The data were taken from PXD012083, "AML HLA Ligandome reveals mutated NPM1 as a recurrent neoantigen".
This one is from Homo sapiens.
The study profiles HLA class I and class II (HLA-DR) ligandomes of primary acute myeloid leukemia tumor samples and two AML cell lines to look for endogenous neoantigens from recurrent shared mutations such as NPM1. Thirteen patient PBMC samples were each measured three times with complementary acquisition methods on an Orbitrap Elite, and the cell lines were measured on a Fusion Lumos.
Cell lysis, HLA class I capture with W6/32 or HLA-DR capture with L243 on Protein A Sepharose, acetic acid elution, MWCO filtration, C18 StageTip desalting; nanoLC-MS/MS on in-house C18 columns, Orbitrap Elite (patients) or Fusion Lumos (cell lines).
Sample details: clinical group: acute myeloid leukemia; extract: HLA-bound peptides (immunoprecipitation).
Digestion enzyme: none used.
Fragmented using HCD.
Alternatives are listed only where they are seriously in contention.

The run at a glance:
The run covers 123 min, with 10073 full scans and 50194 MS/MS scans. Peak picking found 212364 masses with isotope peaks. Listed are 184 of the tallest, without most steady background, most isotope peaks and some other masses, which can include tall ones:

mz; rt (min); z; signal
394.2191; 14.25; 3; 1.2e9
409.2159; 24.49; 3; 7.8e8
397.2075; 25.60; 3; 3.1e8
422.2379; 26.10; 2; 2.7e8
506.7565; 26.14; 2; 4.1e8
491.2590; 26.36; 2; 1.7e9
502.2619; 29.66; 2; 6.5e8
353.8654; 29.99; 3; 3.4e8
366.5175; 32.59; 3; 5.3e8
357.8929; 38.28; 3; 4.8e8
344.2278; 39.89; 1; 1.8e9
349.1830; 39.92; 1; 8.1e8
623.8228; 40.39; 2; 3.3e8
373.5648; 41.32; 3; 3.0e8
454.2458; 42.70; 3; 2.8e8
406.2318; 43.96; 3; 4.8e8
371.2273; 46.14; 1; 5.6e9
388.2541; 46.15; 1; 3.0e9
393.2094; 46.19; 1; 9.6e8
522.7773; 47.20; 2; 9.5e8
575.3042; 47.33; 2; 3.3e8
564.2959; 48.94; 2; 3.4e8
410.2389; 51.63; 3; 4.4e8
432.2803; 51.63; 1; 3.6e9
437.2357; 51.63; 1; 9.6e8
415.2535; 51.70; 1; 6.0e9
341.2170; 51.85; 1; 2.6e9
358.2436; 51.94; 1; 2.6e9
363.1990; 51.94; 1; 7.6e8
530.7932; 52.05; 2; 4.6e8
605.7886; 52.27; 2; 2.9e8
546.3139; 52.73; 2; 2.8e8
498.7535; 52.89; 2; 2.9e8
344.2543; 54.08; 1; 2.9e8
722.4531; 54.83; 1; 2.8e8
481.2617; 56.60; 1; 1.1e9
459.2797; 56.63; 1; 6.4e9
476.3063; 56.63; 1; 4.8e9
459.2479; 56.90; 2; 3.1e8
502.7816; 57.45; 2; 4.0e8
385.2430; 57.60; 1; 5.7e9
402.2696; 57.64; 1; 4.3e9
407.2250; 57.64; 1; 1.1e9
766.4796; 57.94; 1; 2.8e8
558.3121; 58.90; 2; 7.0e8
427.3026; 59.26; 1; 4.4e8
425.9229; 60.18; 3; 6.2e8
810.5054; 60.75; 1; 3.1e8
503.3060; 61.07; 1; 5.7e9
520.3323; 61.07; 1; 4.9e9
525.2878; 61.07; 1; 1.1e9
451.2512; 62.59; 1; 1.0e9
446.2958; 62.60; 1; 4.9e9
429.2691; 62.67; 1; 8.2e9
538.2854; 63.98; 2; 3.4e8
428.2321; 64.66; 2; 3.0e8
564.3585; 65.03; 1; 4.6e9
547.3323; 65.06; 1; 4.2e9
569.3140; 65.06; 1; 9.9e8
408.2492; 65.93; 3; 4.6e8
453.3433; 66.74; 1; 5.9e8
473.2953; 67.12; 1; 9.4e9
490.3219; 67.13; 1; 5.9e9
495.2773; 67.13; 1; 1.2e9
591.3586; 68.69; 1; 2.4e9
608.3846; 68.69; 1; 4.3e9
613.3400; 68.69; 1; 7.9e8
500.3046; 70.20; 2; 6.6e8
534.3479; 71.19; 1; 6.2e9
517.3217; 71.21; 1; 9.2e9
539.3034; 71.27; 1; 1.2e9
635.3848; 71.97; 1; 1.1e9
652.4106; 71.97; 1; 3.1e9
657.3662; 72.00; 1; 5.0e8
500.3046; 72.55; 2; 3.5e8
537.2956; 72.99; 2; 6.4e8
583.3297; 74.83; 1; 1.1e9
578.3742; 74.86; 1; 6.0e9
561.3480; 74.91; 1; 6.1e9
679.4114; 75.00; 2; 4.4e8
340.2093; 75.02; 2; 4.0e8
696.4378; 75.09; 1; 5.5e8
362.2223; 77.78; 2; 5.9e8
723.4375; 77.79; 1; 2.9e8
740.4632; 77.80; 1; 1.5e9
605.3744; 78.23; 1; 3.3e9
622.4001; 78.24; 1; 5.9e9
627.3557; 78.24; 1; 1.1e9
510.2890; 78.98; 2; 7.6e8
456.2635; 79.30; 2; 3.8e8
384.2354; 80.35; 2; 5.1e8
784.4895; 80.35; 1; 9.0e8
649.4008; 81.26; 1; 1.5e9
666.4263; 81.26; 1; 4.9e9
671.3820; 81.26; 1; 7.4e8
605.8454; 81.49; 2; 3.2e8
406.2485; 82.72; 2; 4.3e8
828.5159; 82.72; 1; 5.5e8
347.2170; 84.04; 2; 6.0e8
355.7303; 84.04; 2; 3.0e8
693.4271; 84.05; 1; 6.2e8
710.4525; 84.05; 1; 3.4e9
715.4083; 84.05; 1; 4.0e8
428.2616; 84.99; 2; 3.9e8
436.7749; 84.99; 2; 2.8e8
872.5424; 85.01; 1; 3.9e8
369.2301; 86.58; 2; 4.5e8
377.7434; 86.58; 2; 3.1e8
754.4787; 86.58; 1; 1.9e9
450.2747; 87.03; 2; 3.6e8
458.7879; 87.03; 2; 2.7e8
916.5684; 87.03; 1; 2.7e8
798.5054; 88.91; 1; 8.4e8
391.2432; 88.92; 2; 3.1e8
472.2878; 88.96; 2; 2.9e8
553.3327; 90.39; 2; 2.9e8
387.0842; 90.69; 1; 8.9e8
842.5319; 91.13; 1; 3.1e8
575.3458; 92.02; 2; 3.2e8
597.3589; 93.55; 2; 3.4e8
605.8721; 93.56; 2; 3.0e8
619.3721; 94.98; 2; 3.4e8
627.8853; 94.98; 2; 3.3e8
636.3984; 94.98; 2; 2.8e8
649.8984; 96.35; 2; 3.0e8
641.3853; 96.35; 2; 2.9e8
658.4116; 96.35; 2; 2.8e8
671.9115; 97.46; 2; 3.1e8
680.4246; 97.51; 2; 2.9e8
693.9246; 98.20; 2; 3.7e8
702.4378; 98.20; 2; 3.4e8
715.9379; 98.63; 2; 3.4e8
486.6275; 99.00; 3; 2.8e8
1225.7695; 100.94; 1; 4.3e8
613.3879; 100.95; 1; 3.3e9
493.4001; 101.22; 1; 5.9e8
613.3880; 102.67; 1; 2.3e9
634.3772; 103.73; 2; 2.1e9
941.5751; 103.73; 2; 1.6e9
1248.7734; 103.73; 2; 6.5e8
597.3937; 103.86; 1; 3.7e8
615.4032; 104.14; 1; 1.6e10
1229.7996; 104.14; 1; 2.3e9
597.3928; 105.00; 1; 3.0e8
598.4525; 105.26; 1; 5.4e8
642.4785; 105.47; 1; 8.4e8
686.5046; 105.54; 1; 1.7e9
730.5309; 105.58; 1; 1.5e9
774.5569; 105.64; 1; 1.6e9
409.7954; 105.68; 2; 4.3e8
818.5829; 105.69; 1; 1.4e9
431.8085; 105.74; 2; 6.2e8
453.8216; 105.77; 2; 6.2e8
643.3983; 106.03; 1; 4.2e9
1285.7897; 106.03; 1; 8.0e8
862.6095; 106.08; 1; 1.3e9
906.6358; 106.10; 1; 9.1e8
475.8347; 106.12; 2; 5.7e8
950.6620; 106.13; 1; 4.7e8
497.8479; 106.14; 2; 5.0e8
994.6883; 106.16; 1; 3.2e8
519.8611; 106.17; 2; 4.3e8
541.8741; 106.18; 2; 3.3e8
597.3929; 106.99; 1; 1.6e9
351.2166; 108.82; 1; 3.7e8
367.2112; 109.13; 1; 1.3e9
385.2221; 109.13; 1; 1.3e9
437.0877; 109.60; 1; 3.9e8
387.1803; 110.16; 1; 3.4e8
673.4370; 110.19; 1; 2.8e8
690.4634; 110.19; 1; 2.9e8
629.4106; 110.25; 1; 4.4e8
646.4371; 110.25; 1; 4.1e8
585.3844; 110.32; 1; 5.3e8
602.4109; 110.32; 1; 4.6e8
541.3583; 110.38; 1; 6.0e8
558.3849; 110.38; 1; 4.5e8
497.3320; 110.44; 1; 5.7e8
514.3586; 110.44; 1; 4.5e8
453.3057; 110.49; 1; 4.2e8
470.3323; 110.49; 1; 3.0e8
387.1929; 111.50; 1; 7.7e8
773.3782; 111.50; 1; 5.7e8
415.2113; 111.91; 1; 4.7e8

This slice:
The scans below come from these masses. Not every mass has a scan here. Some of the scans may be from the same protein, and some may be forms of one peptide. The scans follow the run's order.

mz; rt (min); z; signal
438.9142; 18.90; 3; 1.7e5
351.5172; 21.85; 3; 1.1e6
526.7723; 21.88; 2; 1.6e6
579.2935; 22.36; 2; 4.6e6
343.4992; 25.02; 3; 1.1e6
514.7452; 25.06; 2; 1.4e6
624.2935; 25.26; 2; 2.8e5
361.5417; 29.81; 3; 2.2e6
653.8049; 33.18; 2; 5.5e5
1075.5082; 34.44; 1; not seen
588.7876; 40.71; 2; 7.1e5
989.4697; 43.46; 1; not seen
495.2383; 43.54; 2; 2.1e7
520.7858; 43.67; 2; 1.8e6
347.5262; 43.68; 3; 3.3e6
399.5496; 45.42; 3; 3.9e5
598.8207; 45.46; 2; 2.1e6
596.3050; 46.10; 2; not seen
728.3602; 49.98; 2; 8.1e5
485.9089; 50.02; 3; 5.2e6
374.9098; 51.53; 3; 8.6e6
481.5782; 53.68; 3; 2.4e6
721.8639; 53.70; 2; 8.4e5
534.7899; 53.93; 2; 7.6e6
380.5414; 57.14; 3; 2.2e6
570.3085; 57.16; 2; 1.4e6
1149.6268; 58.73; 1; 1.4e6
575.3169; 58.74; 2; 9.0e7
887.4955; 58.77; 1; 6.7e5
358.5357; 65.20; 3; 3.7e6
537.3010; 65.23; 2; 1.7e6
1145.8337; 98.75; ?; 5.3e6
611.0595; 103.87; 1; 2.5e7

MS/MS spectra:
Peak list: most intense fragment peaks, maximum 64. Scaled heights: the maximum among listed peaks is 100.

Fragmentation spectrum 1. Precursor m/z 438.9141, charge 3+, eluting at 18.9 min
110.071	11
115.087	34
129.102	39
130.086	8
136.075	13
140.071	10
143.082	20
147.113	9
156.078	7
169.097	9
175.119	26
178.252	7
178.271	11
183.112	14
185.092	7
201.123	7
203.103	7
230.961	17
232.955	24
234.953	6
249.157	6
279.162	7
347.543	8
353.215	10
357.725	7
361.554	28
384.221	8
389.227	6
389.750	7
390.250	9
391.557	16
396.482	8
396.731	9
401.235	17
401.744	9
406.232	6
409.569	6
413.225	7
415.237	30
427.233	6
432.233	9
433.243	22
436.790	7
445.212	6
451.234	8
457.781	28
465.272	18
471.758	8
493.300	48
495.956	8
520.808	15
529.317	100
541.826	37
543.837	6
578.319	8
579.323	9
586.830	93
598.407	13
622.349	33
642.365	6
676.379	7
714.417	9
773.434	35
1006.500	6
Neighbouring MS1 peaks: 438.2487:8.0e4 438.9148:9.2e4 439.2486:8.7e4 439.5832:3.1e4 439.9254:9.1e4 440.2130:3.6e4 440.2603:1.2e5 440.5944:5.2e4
Rank 1: AADKRPPKFER (0.99)
Protein: Protein PRRC2C (PRRC2C, Q9Y520)
Peaks accounted for: a_2 115.087 | b_2 143.082 | y_1 175.119 | b_4-NH3 2+ 185.092 | y_8 3+ 353.215 | y_9 3+ 391.557 | y_10 3+ 415.237 | precursor-NH3 3+ 433.243 | y_3 451.234 | y_7 2+ 465.272 | y_8-NH3 2+ 520.808 | y_8 2+ 529.317 | y_9-NH3 2+ 578.319 | y_4 579.323 | y_9 2+ 586.830 | y_10 2+ 622.349 | y_5 676.379 | y_6 773.434

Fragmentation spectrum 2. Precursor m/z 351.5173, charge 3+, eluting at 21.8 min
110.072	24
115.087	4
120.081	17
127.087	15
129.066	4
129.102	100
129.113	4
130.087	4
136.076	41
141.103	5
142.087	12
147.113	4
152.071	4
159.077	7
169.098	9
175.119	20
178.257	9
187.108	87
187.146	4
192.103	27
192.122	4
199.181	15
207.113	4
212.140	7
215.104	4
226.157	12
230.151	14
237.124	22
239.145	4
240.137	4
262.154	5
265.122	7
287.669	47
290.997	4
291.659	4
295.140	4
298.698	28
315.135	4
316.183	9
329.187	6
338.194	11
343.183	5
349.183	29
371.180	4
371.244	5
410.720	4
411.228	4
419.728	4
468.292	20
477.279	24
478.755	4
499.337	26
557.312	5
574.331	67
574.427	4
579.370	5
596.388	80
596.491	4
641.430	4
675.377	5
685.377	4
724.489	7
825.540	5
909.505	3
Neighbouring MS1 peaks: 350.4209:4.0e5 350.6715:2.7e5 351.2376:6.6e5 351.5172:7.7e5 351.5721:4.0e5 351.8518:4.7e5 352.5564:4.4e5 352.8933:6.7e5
Rank 1: DVYTPKSSR (0.99)
Protein: Casein kinase II subunit beta (CSNK2B, P67870)
Peaks accounted for: imm R 129.113 | imm Y 136.076 | y_1 175.119 | a_2 187.108 | b_2 215.104 | y_4 2+ 239.145 | y_2 262.154 | y_5 2+ 287.669 | y_6-H2O 2+ 329.187 | y_6 2+ 338.194 | y_3 349.183 | y_7-H2O 2+ 410.720 | y_7 2+ 419.728 | y_4 477.279 | y_5-NH3 557.312 | y_5 574.331 | y_6 675.377

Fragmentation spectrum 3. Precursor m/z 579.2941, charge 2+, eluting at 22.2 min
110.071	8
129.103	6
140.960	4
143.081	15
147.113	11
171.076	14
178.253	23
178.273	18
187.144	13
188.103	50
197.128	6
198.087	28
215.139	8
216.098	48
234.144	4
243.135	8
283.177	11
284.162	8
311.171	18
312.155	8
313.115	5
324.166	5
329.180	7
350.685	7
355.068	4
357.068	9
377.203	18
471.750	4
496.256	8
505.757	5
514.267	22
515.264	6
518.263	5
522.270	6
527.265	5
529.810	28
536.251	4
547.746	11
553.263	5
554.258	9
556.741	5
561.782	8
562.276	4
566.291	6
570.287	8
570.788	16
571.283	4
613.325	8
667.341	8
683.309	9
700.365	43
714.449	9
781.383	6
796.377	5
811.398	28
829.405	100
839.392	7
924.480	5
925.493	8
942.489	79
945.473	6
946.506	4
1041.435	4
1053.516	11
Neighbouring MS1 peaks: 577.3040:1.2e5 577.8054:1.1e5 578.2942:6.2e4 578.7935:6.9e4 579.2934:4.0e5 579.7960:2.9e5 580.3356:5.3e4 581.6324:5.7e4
Rank 1: NTIESVHTEK (0.99)
Protein: Polycomb group protein ASXL1 (ASXL1, Q8IXJ9)
Peaks accounted for: imm H 110.071 | y_1-H2O 129.103 | y_1 147.113 | internal TI-CO 187.144 | a_2 188.103 | internal TI-H2O 197.128 | b_2-H2O 198.087 | internal TI 215.139 | b_2 216.098 | internal IE 243.135 | b_3-H2O 311.171 | b_3-NH3 312.155 | internal SVH 324.166 | b_3 329.180 | y_6 2+ 350.685 | y_3 377.203 | y_8 2+ 471.750 | y_4-H2O 496.256 | y_4 514.267 | y_9 2+ 522.270 | precursor-H2O 2+ 570.287 | y_5 613.325 | y_6 700.365 | b_7 781.383 | y_7-H2O 811.398 | y_7 829.405 | y_8-H2O 924.480 | y_8 942.489

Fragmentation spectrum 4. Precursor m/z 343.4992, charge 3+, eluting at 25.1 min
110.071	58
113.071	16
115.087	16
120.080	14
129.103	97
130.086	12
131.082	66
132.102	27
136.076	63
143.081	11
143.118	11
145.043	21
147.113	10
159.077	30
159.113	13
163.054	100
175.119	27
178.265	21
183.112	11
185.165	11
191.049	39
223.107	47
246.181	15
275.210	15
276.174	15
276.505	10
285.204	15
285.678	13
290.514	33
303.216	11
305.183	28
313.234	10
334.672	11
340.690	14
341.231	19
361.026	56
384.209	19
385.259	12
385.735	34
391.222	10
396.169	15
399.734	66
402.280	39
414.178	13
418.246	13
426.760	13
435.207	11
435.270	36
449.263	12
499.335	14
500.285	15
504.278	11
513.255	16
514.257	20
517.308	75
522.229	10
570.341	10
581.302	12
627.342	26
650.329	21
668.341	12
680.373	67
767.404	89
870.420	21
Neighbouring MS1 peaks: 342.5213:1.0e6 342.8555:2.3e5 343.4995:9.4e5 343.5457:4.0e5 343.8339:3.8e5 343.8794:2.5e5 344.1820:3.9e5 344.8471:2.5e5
Rank 1: ASCSYDRKV (0.99)
Protein: Protein SEC13 homolog (SEC13, P55735)
Peaks accounted for: a_2 131.082 | imm Y 136.076 | b_2 159.077 | y_2 246.181 | y_5 2+ 340.690 | y_6 2+ 384.209 | y_3-NH3 385.259 | y_3 402.280 | y_4-NH3 500.285 | y_4 517.308 | internal SYDR 522.229 | y_5 680.373 | y_6 767.404 | y_7 870.420

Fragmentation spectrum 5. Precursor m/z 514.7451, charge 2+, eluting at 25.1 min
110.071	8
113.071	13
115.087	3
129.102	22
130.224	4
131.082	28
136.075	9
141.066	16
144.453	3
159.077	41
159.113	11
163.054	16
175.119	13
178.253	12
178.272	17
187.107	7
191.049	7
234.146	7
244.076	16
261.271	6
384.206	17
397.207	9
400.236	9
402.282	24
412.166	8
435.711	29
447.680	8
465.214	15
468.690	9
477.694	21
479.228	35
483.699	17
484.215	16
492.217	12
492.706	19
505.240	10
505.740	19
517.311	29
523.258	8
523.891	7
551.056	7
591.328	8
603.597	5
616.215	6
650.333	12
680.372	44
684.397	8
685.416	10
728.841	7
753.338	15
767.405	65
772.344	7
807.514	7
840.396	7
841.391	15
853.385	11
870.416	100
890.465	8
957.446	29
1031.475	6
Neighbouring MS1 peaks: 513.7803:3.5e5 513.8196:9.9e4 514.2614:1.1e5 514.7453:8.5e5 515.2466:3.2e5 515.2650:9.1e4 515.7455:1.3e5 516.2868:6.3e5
The same neutral mass as scan 4, in a different charge state and at about the same time. The peaks in common include scan 4's b_2, y_3, y_4, y_5, y_6, y_6 2+ and y_7.
Rank 1: ASCSYDRKV (0.99)
Protein: Protein SEC13 homolog (SEC13, P55735)
Peaks accounted for: a_2 131.082 | imm Y 136.075 | b_2-H2O 141.066 | b_2 159.077 | internal SC-CO 163.054 | internal SC 191.049 | b_3-H2O 244.076 | y_6 2+ 384.206 | y_3 402.282 | y_7 2+ 435.711 | y_8 2+ 479.228 | precursor-H2O 2+ 505.740 | y_4 517.311 | y_5 680.372 | y_6 767.405 | y_7-NH3 853.385 | y_7 870.416 | y_8 957.446

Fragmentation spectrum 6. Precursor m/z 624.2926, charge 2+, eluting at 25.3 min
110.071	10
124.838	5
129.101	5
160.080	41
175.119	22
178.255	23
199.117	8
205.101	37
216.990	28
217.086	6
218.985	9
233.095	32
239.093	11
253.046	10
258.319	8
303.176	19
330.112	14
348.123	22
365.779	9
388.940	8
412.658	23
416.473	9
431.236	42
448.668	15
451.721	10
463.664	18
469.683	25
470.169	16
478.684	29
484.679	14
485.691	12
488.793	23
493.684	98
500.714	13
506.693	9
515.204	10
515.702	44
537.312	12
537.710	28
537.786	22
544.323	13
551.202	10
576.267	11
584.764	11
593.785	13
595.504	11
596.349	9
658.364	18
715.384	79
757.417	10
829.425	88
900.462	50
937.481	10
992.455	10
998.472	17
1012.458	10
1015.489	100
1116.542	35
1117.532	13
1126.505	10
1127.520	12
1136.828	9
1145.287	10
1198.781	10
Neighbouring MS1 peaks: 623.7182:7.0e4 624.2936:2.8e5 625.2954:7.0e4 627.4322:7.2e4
Rank 1: MTDANGNIQQR (0.99)
Protein: Dual specificity tyrosine-phosphorylation-regulated kinase 2 (DYRK2, Q92630)
Peaks accounted for: y_1 175.119 | a_2 205.101 | b_2 233.095 | y_2 303.176 | b_3-H2O 330.112 | b_3 348.123 | y_3 431.236 | y_4 544.323 | y_5 658.364 | y_6 715.384 | y_7 829.425 | y_8 900.462 | y_9-NH3 998.472 | y_9 1015.489 | y_10 1116.542

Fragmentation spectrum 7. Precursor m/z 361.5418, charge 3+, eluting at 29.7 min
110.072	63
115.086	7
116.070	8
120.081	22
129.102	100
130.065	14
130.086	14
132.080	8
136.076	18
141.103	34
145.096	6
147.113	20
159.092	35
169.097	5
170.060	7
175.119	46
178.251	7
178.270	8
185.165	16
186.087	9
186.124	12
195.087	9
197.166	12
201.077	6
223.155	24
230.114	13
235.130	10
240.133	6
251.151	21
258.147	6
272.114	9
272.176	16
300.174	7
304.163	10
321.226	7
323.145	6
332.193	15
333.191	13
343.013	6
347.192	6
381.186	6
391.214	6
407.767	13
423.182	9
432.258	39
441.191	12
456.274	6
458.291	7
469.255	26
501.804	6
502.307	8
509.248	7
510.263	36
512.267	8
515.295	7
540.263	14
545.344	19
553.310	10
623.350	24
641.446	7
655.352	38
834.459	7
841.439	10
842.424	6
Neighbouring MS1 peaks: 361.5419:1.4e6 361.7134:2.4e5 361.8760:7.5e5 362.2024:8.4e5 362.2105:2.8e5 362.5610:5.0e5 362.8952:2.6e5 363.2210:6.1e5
Rank 1: KLWSVHGQK (0.99)
Protein: Cell division control protein 45 homolog (CDC45, O75419)
Peaks accounted for: imm H 110.072 | y_1-H2O 129.102 | y_1-NH3 130.086 | y_1 147.113 | imm W 159.092 | y_4 2+ 235.130 | b_4 2+ 258.147 | internal HGQ 323.145 | y_3 332.193 | internal SVHG 381.186 | y_4 469.255 | b_4 515.295 | y_6 655.352 | y_7 841.439

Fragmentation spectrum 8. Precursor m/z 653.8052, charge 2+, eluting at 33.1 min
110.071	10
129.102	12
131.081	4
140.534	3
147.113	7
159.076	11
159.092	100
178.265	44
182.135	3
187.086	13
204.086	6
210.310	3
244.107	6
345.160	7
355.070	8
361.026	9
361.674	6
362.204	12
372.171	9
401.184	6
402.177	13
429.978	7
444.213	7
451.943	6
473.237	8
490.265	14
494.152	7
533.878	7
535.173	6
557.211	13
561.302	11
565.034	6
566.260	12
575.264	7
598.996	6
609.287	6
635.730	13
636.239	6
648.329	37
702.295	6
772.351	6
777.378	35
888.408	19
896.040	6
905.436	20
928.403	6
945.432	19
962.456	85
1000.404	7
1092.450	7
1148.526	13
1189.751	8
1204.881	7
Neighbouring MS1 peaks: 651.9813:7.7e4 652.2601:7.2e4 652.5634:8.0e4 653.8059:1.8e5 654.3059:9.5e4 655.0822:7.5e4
Rank 1: SAWGQESAQNTK (0.99)
Protein: Microfibrillar-associated protein 1 (MFAP1, P55081)
Peaks accounted for: y_1-H2O 129.102 | a_2 131.081 | y_1 147.113 | b_2 159.076 | imm W 159.092 | internal WG 244.107 | b_3 345.160 | y_3 362.204 | b_4 402.177 | y_8-H2O 2+ 444.213 | y_4-NH3 473.237 | y_4 490.265 | y_5 561.302 | y_10-NH3 2+ 566.260 | y_6 648.329 | y_7 777.378 | y_8-NH3 888.408 | y_8 905.436 | y_9-NH3 945.432 | y_9 962.456 | y_10 1148.526

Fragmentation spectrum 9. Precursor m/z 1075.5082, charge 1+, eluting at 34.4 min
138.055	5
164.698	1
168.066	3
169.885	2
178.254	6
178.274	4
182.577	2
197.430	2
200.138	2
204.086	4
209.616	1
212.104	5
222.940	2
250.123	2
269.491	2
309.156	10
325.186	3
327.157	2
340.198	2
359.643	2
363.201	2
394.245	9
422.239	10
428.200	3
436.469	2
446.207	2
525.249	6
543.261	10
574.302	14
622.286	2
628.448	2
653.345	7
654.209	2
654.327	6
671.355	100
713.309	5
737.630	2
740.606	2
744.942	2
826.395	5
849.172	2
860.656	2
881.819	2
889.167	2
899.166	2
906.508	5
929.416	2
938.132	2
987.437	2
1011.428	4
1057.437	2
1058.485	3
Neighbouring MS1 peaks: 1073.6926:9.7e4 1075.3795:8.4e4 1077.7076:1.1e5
Rank 1: TTSDPPNICK (0.99)
Protein: Protein PRRC2C (PRRC2C, Q9Y520)
Peaks accounted for: internal PN 212.104 | y_2 250.123 | internal PPN 309.156 | internal PNI 325.186 | internal PPNI 422.239 | internal PNIC 428.200 | internal PPNIC 525.249 | y_5 574.302 | y_6-NH3 654.327 | y_6 671.355 | b_7 713.309 | b_8 826.395 | precursor-NH3 1058.485

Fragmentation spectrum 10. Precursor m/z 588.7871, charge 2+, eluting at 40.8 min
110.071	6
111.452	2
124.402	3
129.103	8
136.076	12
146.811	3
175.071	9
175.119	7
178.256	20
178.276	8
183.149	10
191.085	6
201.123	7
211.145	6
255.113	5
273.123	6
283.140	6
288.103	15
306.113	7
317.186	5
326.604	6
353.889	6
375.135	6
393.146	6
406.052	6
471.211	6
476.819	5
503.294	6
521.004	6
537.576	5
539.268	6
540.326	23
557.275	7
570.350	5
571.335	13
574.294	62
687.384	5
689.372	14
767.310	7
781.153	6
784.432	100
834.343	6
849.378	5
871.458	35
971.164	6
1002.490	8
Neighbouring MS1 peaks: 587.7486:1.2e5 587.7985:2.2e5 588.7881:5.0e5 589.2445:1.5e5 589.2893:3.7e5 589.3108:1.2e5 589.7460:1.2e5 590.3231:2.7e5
Rank 1: SSMSPLPSQSR (0.99)
Protein: Transcription factor Gibbin (AHDC1, Q5TGY3)
Peaks accounted for: b_2 175.071 | y_1 175.119 | internal PL-CO 183.149 | internal PL 211.145 | b_3-H2O 288.103 | b_3 306.113 | b_4-H2O 375.135 | b_4 393.146 | y_5-NH3 557.275 | y_5 574.294 | y_6 687.384 | y_7 784.432 | y_8 871.458 | y_9 1002.490

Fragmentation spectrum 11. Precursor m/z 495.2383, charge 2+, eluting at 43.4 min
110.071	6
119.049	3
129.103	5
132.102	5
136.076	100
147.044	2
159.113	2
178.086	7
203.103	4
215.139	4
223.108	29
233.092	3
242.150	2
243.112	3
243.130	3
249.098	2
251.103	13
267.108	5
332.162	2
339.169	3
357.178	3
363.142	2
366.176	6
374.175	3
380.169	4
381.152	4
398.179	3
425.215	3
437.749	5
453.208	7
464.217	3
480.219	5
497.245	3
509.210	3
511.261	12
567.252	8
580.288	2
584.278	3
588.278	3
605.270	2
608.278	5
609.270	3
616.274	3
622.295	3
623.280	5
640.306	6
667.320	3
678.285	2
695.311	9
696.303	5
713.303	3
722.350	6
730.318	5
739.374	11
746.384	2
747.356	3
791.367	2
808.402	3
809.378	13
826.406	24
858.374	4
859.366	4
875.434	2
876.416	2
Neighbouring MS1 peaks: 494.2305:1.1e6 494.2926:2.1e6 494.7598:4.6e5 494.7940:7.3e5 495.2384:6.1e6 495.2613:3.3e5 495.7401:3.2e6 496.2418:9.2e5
Rank 1: YSVEHNQL (0.99)
Protein: Protein PRRC2C (PRRC2C, Q9Y520)
Peaks accounted for: imm H 110.071 | y_1 132.102 | imm Y 136.076 | a_2 223.108 | b_2-H2O 233.092 | y_2-H2O 242.150 | internal NQ 243.112 | internal EH-H2O 249.098 | b_2 251.103 | internal EH 267.108 | b_3-H2O 332.162 | y_3-NH3 357.178 | internal EHN-H2O 363.142 | internal VEH 366.176 | internal HNQ 380.169 | internal EHN 381.152 | internal SVEH 453.208 | internal VEHN 480.219 | internal EHNQ 509.210 | y_4 511.261 | a_5 588.278 | b_5 616.274 | y_5-H2O 622.295 | y_5-NH3 623.280 | y_5 640.306 | y_6-NH3 722.350 | b_6 730.318 | y_6 739.374 | y_7-H2O 808.402 | y_7-NH3 809.378 | y_7 826.406 | b_7 858.374

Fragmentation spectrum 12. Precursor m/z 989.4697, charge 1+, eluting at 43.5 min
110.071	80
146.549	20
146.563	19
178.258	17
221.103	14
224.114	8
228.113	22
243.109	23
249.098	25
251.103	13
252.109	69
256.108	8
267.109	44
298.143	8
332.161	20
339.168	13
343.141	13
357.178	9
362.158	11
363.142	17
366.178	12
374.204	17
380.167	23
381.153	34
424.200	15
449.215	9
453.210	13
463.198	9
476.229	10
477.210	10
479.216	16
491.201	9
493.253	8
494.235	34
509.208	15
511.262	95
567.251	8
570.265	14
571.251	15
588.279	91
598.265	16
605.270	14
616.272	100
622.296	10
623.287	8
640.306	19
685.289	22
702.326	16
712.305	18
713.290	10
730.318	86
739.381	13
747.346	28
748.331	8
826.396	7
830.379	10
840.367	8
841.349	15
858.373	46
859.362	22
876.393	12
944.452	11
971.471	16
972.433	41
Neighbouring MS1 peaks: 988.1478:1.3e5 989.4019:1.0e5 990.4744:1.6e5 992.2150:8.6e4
The same neutral mass as scan 11, in a different charge state and at about the same time. Recurring here: that scan's b_2, b_5, b_6, b_7, y_4, y_5, y_6 and y_7.
Rank 1: YSVEHNQL (0.99)
Protein: Protein PRRC2C (PRRC2C, Q9Y520)
Peaks accounted for: imm H 110.071 | internal HN-CO 224.114 | internal NQ 243.109 | internal EH-H2O 249.098 | b_2 251.103 | internal HN 252.109 | internal EH 267.109 | internal EHN-H2O 363.142 | internal VEH 366.178 | y_3 374.204 | internal HNQ 380.167 | internal EHN 381.153 | internal SVEH 453.210 | b_4 479.216 | y_4-H2O 493.253 | y_4-NH3 494.235 | internal EHNQ 509.208 | y_4 511.262 | a_5 588.279 | b_5-H2O 598.265 | b_5 616.272 | y_5-H2O 622.296 | y_5-NH3 623.287 | y_5 640.306 | a_6 702.326 | b_6-H2O 712.305 | b_6-NH3 713.290 | b_6 730.318 | y_6 739.381 | y_7 826.396 | a_7 830.379 | b_7-H2O 840.367 | b_7-NH3 841.349 | b_7 858.373 | precursor-H2O 971.471 | precursor-NH3 972.433

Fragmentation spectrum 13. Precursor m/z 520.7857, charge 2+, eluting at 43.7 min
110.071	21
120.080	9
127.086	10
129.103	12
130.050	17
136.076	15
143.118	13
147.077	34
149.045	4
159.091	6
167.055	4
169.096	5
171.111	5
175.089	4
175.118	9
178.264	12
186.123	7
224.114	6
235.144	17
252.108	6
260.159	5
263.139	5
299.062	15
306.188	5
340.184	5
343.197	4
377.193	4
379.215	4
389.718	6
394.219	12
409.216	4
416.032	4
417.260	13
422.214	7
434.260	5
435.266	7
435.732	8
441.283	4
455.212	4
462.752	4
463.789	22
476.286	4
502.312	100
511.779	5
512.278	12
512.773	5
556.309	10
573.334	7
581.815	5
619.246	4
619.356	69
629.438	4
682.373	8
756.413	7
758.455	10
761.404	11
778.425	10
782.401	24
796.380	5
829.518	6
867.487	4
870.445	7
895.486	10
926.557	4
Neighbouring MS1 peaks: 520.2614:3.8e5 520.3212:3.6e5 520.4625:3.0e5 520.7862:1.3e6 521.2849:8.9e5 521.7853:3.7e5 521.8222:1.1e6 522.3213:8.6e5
Rank 1: GINHPIFSR (0.98)
Protein: DNA replication ATP-dependent helicase/nuclease DNA2 (DNA2, P51530)
Peaks accounted for: imm H 110.071 | imm F 120.080 | a_2 143.118 | b_2 171.111 | y_1 175.118 | a_4 394.219 | y_3 409.216 | b_4 422.214 | y_7 2+ 435.732 | precursor-H2O 2+ 511.779 | precursor-NH3 2+ 512.278 | y_5 619.356 | y_6 756.413 | b_7-H2O 761.404 | y_7 870.445

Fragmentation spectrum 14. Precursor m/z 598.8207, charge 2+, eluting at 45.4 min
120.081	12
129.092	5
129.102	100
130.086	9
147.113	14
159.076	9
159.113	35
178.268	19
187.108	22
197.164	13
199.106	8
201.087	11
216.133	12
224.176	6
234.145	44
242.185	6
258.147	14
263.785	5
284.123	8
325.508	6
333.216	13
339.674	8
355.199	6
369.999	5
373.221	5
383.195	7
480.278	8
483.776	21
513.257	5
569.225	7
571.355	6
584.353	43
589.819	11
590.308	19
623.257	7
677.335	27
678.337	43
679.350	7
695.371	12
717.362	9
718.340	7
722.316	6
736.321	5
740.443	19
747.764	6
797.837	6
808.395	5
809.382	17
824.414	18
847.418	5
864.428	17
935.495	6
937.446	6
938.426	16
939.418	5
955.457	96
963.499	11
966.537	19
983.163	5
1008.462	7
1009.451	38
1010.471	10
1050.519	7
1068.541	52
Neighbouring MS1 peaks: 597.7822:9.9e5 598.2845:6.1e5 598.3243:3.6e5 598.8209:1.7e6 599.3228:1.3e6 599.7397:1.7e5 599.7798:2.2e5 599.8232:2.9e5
Rank 1: KLMENTFVSK (0.99)
Protein: DNA replication ATP-dependent helicase/nuclease DNA2 (DNA2, P51530)
Peaks accounted for: imm F 120.081 | y_1-H2O 129.102 | y_1-NH3 130.086 | y_1 147.113 | internal VS-CO 159.113 | internal VS 187.108 | y_2-H2O 216.133 | b_2-H2O 224.176 | y_2 234.145 | b_2 242.185 | y_3 333.216 | y_6-NH3 2+ 339.674 | b_3 373.221 | y_4 480.278 | precursor-H2O 2+ 589.819 | precursor-NH3 2+ 590.308 | y_6-NH3 678.337 | y_6 695.371 | b_6 717.362 | y_7 824.414 | b_7 864.428 | a_8 935.495 | y_8-H2O 937.446 | y_8-NH3 938.426 | y_8 955.457 | b_8 963.499 | b_9 1050.519 | y_9 1068.541

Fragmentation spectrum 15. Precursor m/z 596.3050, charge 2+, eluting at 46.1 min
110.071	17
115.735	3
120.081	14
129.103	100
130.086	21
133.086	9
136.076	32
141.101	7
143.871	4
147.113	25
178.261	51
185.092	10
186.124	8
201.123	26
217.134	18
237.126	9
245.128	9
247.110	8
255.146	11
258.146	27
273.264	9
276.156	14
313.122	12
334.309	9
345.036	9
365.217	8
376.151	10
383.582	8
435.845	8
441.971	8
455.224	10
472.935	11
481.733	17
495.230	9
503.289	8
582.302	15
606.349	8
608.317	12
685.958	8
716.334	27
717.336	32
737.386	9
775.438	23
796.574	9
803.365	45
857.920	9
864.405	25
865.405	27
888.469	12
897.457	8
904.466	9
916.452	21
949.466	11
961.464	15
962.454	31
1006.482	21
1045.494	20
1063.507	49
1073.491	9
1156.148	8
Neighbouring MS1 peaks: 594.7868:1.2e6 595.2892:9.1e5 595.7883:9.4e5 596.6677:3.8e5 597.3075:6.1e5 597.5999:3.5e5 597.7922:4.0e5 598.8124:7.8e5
Rank 1: KGGPDFSNLEK (0.99)
Protein: NudC domain-containing protein 2 (NUDCD2, Q8WVJ2)
Peaks accounted for: imm F 120.081 | y_1-H2O 129.103 | y_1-NH3 130.086 | y_1 147.113 | b_2 186.124 | y_2-H2O 258.146 | y_2 276.156 | b_5 455.224 | y_9-NH3 2+ 495.230 | y_4 503.289 | y_6 737.386 | b_8 803.365 | b_9 916.452 | y_8 949.466 | y_9 1006.482 | b_10 1045.494 | y_10 1063.507

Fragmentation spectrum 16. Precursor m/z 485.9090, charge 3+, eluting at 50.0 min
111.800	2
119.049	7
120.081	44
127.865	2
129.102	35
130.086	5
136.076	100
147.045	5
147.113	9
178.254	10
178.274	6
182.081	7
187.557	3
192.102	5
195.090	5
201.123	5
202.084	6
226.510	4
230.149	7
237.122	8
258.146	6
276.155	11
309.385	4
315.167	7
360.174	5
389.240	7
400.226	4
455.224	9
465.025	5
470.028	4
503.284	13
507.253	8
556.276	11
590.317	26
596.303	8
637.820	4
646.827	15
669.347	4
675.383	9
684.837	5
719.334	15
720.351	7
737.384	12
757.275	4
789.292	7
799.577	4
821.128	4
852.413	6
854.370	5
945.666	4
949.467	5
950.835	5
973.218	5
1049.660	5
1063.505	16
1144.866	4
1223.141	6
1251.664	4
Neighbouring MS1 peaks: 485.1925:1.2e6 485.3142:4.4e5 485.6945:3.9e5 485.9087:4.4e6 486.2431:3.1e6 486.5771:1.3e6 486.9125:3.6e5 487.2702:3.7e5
Relative to scan 15, the neutral mass is about 264.11 Da heavier. Shared peaks include that scan's y_1, y_2, y_4, y_6, y_8 and y_10. Shifted by that mass: that scan's b_5 to 719.334 (b_7 here).
Rank 1: YTKGGPDFSNLEK (0.99)
Protein: NudC domain-containing protein 2 (NUDCD2, Q8WVJ2)
Peaks accounted for: imm F 120.081 | y_1-H2O 129.102 | y_1-NH3 130.086 | imm Y 136.076 | y_1 147.113 | internal SN 202.084 | internal TK 230.149 | a_2 237.122 | y_2-H2O 258.146 | y_2 276.155 | internal SNL 315.167 | b_7 2+ 360.174 | y_3 389.240 | y_4 503.284 | b_5 507.253 | y_5 590.317 | y_11 2+ 596.303 | y_12-H2O 2+ 637.820 | y_12 2+ 646.827 | b_7 719.334 | y_6-NH3 720.351 | y_6 737.384 | y_7 852.413 | y_8 949.467 | y_10 1063.505

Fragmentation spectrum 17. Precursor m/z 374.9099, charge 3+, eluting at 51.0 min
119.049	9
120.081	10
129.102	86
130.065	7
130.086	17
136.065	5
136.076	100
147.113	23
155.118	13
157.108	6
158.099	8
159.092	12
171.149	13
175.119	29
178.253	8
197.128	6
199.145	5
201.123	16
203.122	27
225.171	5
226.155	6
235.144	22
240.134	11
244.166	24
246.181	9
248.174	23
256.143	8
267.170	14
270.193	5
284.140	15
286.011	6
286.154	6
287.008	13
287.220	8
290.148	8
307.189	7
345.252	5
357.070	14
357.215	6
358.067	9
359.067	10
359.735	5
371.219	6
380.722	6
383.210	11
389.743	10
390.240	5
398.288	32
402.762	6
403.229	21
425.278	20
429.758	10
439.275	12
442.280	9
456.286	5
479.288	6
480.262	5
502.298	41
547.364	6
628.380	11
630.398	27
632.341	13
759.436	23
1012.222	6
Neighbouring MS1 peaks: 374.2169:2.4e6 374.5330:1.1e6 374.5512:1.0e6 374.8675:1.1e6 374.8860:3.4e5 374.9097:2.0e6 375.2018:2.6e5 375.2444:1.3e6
Rank 1: RIKPPWVVK (0.99)
Protein: Polycomb group protein ASXL1 (ASXL1, Q8IXJ9)
Peaks accounted for: y_1-H2O 129.102 | y_1-NH3 130.086 | y_1 147.113 | imm W 159.092 | y_2 246.181 | b_4 2+ 248.174 | b_2 270.193 | y_3 345.252 | b_6 2+ 389.743 | b_3 398.288 | b_7 2+ 439.275 | y_5 628.380

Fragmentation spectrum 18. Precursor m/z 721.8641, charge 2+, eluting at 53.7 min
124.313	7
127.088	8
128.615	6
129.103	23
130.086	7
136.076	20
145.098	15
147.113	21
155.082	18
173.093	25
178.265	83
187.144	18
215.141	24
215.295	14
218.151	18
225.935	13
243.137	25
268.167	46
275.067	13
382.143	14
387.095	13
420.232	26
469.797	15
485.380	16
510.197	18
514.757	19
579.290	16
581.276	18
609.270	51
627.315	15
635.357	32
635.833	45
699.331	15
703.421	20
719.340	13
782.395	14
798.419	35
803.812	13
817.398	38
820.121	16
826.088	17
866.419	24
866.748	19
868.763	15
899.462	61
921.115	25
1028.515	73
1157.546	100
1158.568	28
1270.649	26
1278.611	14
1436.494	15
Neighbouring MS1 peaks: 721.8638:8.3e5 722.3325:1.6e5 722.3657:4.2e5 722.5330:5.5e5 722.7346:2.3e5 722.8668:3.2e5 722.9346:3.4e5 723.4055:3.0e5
Rank 1: ATIEETYSKAMAK (0.99)
Protein: F-BAR domain only protein 1 (FCHO1, O14526)
Peaks accounted for: y_1-H2O 129.103 | y_1-NH3 130.086 | imm Y 136.076 | a_2 145.098 | y_1 147.113 | b_2-H2O 155.082 | b_2 173.093 | internal TI-CO 187.144 | internal TI 215.141 | y_2 218.151 | internal IE 243.137 | b_3-H2O 268.167 | y_4 420.232 | y_9 2+ 514.757 | y_10 2+ 579.290 | y_11-NH3 2+ 627.315 | y_6 635.357 | y_11 2+ 635.833 | y_7 798.419 | y_8 899.462 | y_9 1028.515 | y_10 1157.546 | y_11 1270.649 | b_12-H2O 1278.611

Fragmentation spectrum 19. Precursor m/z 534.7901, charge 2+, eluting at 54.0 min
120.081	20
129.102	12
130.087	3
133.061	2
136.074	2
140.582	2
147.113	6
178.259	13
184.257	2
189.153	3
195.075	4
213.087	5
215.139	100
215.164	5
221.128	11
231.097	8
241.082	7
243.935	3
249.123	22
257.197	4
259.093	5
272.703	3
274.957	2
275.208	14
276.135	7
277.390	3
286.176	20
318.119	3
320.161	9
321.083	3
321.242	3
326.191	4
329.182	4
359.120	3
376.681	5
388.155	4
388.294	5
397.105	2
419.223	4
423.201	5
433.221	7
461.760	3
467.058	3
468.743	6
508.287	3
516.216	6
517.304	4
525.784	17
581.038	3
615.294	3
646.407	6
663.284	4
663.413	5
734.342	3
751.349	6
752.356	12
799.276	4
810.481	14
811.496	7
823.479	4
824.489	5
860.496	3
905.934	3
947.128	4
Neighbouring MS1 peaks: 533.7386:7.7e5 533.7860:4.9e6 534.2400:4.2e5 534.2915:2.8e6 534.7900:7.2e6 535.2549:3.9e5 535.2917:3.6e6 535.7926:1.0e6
Rank 1: EEFQFIKK (0.99)
Protein: Microfibrillar-associated protein 1 (MFAP1, P55081)
Peaks accounted for: imm F 120.081 | y_1-H2O 129.102 | y_1-NH3 130.087 | y_1 147.113 | a_2 231.097 | b_2-H2O 241.082 | y_2-H2O 257.197 | b_2 259.093 | y_2 275.208 | b_3-H2O 388.155 | y_3 388.294 | internal FQF 423.201 | y_7-NH3 2+ 461.760 | b_4-H2O 516.216 | precursor-H2O 2+ 525.784 | b_5-H2O 663.284 | y_5 663.413 | y_6 810.481

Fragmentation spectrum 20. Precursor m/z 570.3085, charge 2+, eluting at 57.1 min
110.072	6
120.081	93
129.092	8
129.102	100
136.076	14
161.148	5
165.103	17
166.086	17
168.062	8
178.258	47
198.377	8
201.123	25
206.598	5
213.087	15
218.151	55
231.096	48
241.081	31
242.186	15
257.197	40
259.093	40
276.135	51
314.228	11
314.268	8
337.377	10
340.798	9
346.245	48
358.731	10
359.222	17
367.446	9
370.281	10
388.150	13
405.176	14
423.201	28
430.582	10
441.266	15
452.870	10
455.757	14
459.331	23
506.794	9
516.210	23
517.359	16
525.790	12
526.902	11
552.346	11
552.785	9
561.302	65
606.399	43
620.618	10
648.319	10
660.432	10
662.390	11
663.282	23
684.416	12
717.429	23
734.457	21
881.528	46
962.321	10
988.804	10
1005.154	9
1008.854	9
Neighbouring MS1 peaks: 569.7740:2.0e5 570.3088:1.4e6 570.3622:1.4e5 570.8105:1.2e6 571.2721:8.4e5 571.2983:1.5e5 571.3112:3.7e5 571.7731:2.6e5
Relative to scan 19, the neutral mass is about 71.04 Da heavier. Shared peaks include that scan's b_2. Shifted by that mass: scan 19's y_1 to 218.151 (y_2 here), y_2 to 346.245 (y_3 here), y_3 to 459.331 (y_4 here), y_5 to 734.457 (y_6 here), y_6 to 881.528 (y_7 here).
Rank 1: EEFQFIKKA (0.99)
Protein: Microfibrillar-associated protein 1 (MFAP1, P55081)
Peaks accounted for: imm F 120.081 | y_2-NH3 201.123 | y_2 218.151 | a_2 231.096 | b_2-H2O 241.081 | internal IK 242.186 | internal KK 257.197 | b_2 259.093 | internal FQ 276.135 | y_3 346.245 | y_6-NH3 2+ 359.222 | internal IKK 370.281 | b_3-H2O 388.150 | internal EFQ 405.176 | internal FQF 423.201 | y_7 2+ 441.266 | y_4 459.331 | b_4-H2O 516.210 | b_8 2+ 525.790 | precursor-H2O 2+ 561.302 | y_5 606.399 | b_5-H2O 663.282 | y_6-NH3 717.429 | y_6 734.457 | y_7 881.528

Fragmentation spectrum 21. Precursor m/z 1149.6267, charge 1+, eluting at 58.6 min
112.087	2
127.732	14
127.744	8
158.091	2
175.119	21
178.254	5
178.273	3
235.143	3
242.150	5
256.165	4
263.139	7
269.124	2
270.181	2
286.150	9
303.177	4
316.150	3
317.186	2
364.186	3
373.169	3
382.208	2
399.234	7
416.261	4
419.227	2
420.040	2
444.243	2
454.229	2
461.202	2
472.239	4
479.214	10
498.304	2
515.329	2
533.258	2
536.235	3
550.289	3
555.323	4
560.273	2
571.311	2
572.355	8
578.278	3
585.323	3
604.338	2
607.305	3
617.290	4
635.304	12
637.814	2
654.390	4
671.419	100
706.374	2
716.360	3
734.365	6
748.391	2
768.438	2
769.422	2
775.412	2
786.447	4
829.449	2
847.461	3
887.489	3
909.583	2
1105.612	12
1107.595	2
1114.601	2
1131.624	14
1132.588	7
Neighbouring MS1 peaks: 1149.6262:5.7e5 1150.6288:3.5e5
Rank 1: YVTDVGVLQR (0.99)
Protein: Cell division control protein 45 homolog (CDC45, O75419)
Peaks accounted for: imm R-NH3 112.087 | y_1 175.119 | a_2 235.143 | internal LQ 242.150 | internal VGV 256.165 | b_2 263.139 | internal GVL 270.181 | y_2 303.177 | internal VTD 316.150 | b_3 364.186 | internal TDVG 373.169 | y_3 416.261 | b_4 479.214 | y_4 515.329 | a_5 550.289 | y_5-NH3 555.323 | b_5-H2O 560.273 | y_5 572.355 | b_5 578.278 | a_6 607.305 | b_6-H2O 617.290 | b_6 635.304 | y_6-NH3 654.390 | y_6 671.419 | a_7 706.374 | b_7-H2O 716.360 | b_7 734.365 | y_7-H2O 768.438 | y_7-NH3 769.422 | y_7 786.447 | b_8-H2O 829.449 | b_8 847.461 | y_8 887.489 | precursor-H2O 1131.624 | precursor-NH3 1132.588

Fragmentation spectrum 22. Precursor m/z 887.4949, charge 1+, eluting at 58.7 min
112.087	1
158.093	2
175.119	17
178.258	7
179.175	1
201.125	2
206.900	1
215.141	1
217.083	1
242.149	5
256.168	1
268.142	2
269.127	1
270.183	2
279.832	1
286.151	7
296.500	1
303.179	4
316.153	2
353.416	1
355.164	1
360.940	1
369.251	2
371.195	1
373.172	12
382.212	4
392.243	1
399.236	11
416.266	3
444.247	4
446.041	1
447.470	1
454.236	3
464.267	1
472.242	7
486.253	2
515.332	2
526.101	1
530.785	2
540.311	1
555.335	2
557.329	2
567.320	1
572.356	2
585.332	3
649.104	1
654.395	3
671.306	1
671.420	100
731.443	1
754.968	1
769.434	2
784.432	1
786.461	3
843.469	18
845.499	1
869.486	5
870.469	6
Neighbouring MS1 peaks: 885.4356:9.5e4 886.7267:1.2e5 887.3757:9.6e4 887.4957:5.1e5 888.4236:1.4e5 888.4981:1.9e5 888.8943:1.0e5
Against scan 21, this peptide measures about 262.13 Da lighter. Shared peaks include that scan's y_1, y_2, y_3, y_4, y_5, y_6 and y_7. Shifted by that mass: scan 21's b_4 to 217.083 (b_2 here), b_5 to 316.153 (b_3 here), b_6 to 373.172 (b_4 here), b_7 to 472.242 (b_5 here), b_8 to 585.332 (b_6 here).
Rank 1: TDVGVLQR (0.99)
Protein: Cell division control protein 45 homolog (CDC45, O75419)
Peaks accounted for: imm R-NH3 112.087 | y_1 175.119 | b_2 217.083 | internal LQ 242.149 | internal VGV 256.168 | internal GVL 270.183 | y_2 303.179 | b_3 316.153 | b_4-H2O 355.164 | internal VGVL 369.251 | internal DVGV 371.195 | b_4 373.172 | y_3 416.266 | a_5 444.247 | b_5-H2O 454.236 | b_5 472.242 | y_4 515.332 | y_5-NH3 555.335 | b_6-H2O 567.320 | y_5 572.356 | b_6 585.332 | y_6-NH3 654.395 | y_6 671.420 | y_7-NH3 769.434 | y_7 786.461 | precursor-H2O 869.486 | precursor-NH3 870.469

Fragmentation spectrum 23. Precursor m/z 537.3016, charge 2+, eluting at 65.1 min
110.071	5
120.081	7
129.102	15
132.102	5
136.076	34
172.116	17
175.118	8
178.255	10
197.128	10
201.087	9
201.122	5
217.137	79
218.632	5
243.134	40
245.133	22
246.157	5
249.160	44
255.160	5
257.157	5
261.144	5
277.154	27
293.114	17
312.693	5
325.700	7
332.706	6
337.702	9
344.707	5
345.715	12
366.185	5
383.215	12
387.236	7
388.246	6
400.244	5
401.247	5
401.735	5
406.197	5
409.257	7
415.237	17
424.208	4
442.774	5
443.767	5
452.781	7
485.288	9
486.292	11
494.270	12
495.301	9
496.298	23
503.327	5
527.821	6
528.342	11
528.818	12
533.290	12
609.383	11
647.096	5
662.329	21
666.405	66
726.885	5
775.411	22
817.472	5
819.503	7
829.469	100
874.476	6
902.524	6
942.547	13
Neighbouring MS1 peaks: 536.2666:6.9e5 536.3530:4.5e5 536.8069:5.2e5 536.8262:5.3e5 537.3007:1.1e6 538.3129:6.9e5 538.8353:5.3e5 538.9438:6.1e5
Rank 1: MLYGLIHAR (0.99)
Protein: Casein kinase II subunit beta (CSNK2B, P67870)
Peaks accounted for: imm H 110.071 | imm Y 136.076 | y_1 175.118 | a_2 217.137 | b_2 245.133 | y_2 246.157 | internal LY-CO 249.160 | internal LY 277.154 | y_3-NH3 366.185 | y_3 383.215 | y_7 2+ 415.237 | y_4 496.298 | y_5 609.383 | y_6 666.405 | y_7 829.469 | y_8 942.547

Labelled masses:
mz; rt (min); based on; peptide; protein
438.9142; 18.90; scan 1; AADKRPPKFER; PRRC2C
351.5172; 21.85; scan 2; DVYTPKSSR; CSNK2B
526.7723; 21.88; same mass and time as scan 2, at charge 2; DVYTPKSSR; CSNK2B
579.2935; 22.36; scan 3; NTIESVHTEK; ASXL1
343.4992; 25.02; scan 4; ASCSYDRKV; SEC13
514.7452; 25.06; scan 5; ASCSYDRKV; SEC13
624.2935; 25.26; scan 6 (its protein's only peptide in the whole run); MTDANGNIQQR; DYRK2 (rests on one peptide)
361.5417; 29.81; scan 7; KLWSVHGQK; CDC45
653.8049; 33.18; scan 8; SAWGQESAQNTK; MFAP1
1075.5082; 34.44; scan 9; TTSDPPNICK; PRRC2C
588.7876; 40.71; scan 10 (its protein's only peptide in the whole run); SSMSPLPSQSR; AHDC1 (rests on one peptide)
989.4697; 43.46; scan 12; YSVEHNQL; PRRC2C
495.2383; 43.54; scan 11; YSVEHNQL; PRRC2C
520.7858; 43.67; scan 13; GINHPIFSR; DNA2
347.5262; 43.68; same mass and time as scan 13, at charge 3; GINHPIFSR; DNA2
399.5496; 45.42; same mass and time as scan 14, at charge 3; KLMENTFVSK; DNA2
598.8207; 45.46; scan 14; KLMENTFVSK; DNA2
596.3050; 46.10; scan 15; KGGPDFSNLEK; NUDCD2
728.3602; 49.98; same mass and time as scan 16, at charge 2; YTKGGPDFSNLEK; NUDCD2
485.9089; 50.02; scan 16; YTKGGPDFSNLEK; NUDCD2
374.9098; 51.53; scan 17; RIKPPWVVK; ASXL1
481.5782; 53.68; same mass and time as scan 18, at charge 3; ATIEETYSKAMAK; FCHO1
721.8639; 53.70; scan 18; ATIEETYSKAMAK; FCHO1
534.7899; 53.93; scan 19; EEFQFIKK; MFAP1
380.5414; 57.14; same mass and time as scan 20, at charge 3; EEFQFIKKA; MFAP1
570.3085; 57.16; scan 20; EEFQFIKKA; MFAP1
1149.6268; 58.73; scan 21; YVTDVGVLQR; CDC45
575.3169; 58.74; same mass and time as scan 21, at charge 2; YVTDVGVLQR; CDC45
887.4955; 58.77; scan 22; TDVGVLQR; CDC45
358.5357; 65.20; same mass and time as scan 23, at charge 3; MLYGLIHAR; CSNK2B
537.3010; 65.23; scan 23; MLYGLIHAR; CSNK2B
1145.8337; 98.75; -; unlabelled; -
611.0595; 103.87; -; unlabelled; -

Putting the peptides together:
- Scans 1, 9, 11 and 12: 3 peptides of Protein PRRC2C (PRRC2C, Q9Y520). These scans cover residues 847-854, 1401-1411 and 2332-2341 of its 2896 residues.
- Scans 2 and 23: 2 peptides of Casein kinase II subunit beta (CSNK2B, P67870). These scans cover residues 78-86 and 142-150 of its 215 residues.
- Scans 3 and 17: 2 peptides of Polycomb group protein ASXL1 (ASXL1, Q8IXJ9). These scans cover residues 550-559 and 578-586 of its 1541 residues.
- Scans 7, 21 and 22: 3 peptides of Cell division control protein 45 homolog (CDC45, O75419). These scans cover residues 238-247 and 301-309 of its 566 residues.
- Scans 8, 19 and 20: 3 peptides of Microfibrillar-associated protein 1 (MFAP1, P55081). These scans cover residues 58-66 and 404-415 of its 439 residues.
- Scans 13 and 14: 2 peptides of DNA replication ATP-dependent helicase/nuclease DNA2 (DNA2, P51530). These scans cover residues 580-589 and 745-753 of its 1060 residues.
- Scans 15 and 16: 2 peptides of NudC domain-containing protein 2 (NUDCD2, Q8WVJ2). These scans cover residues 145-157 of its 157 residues.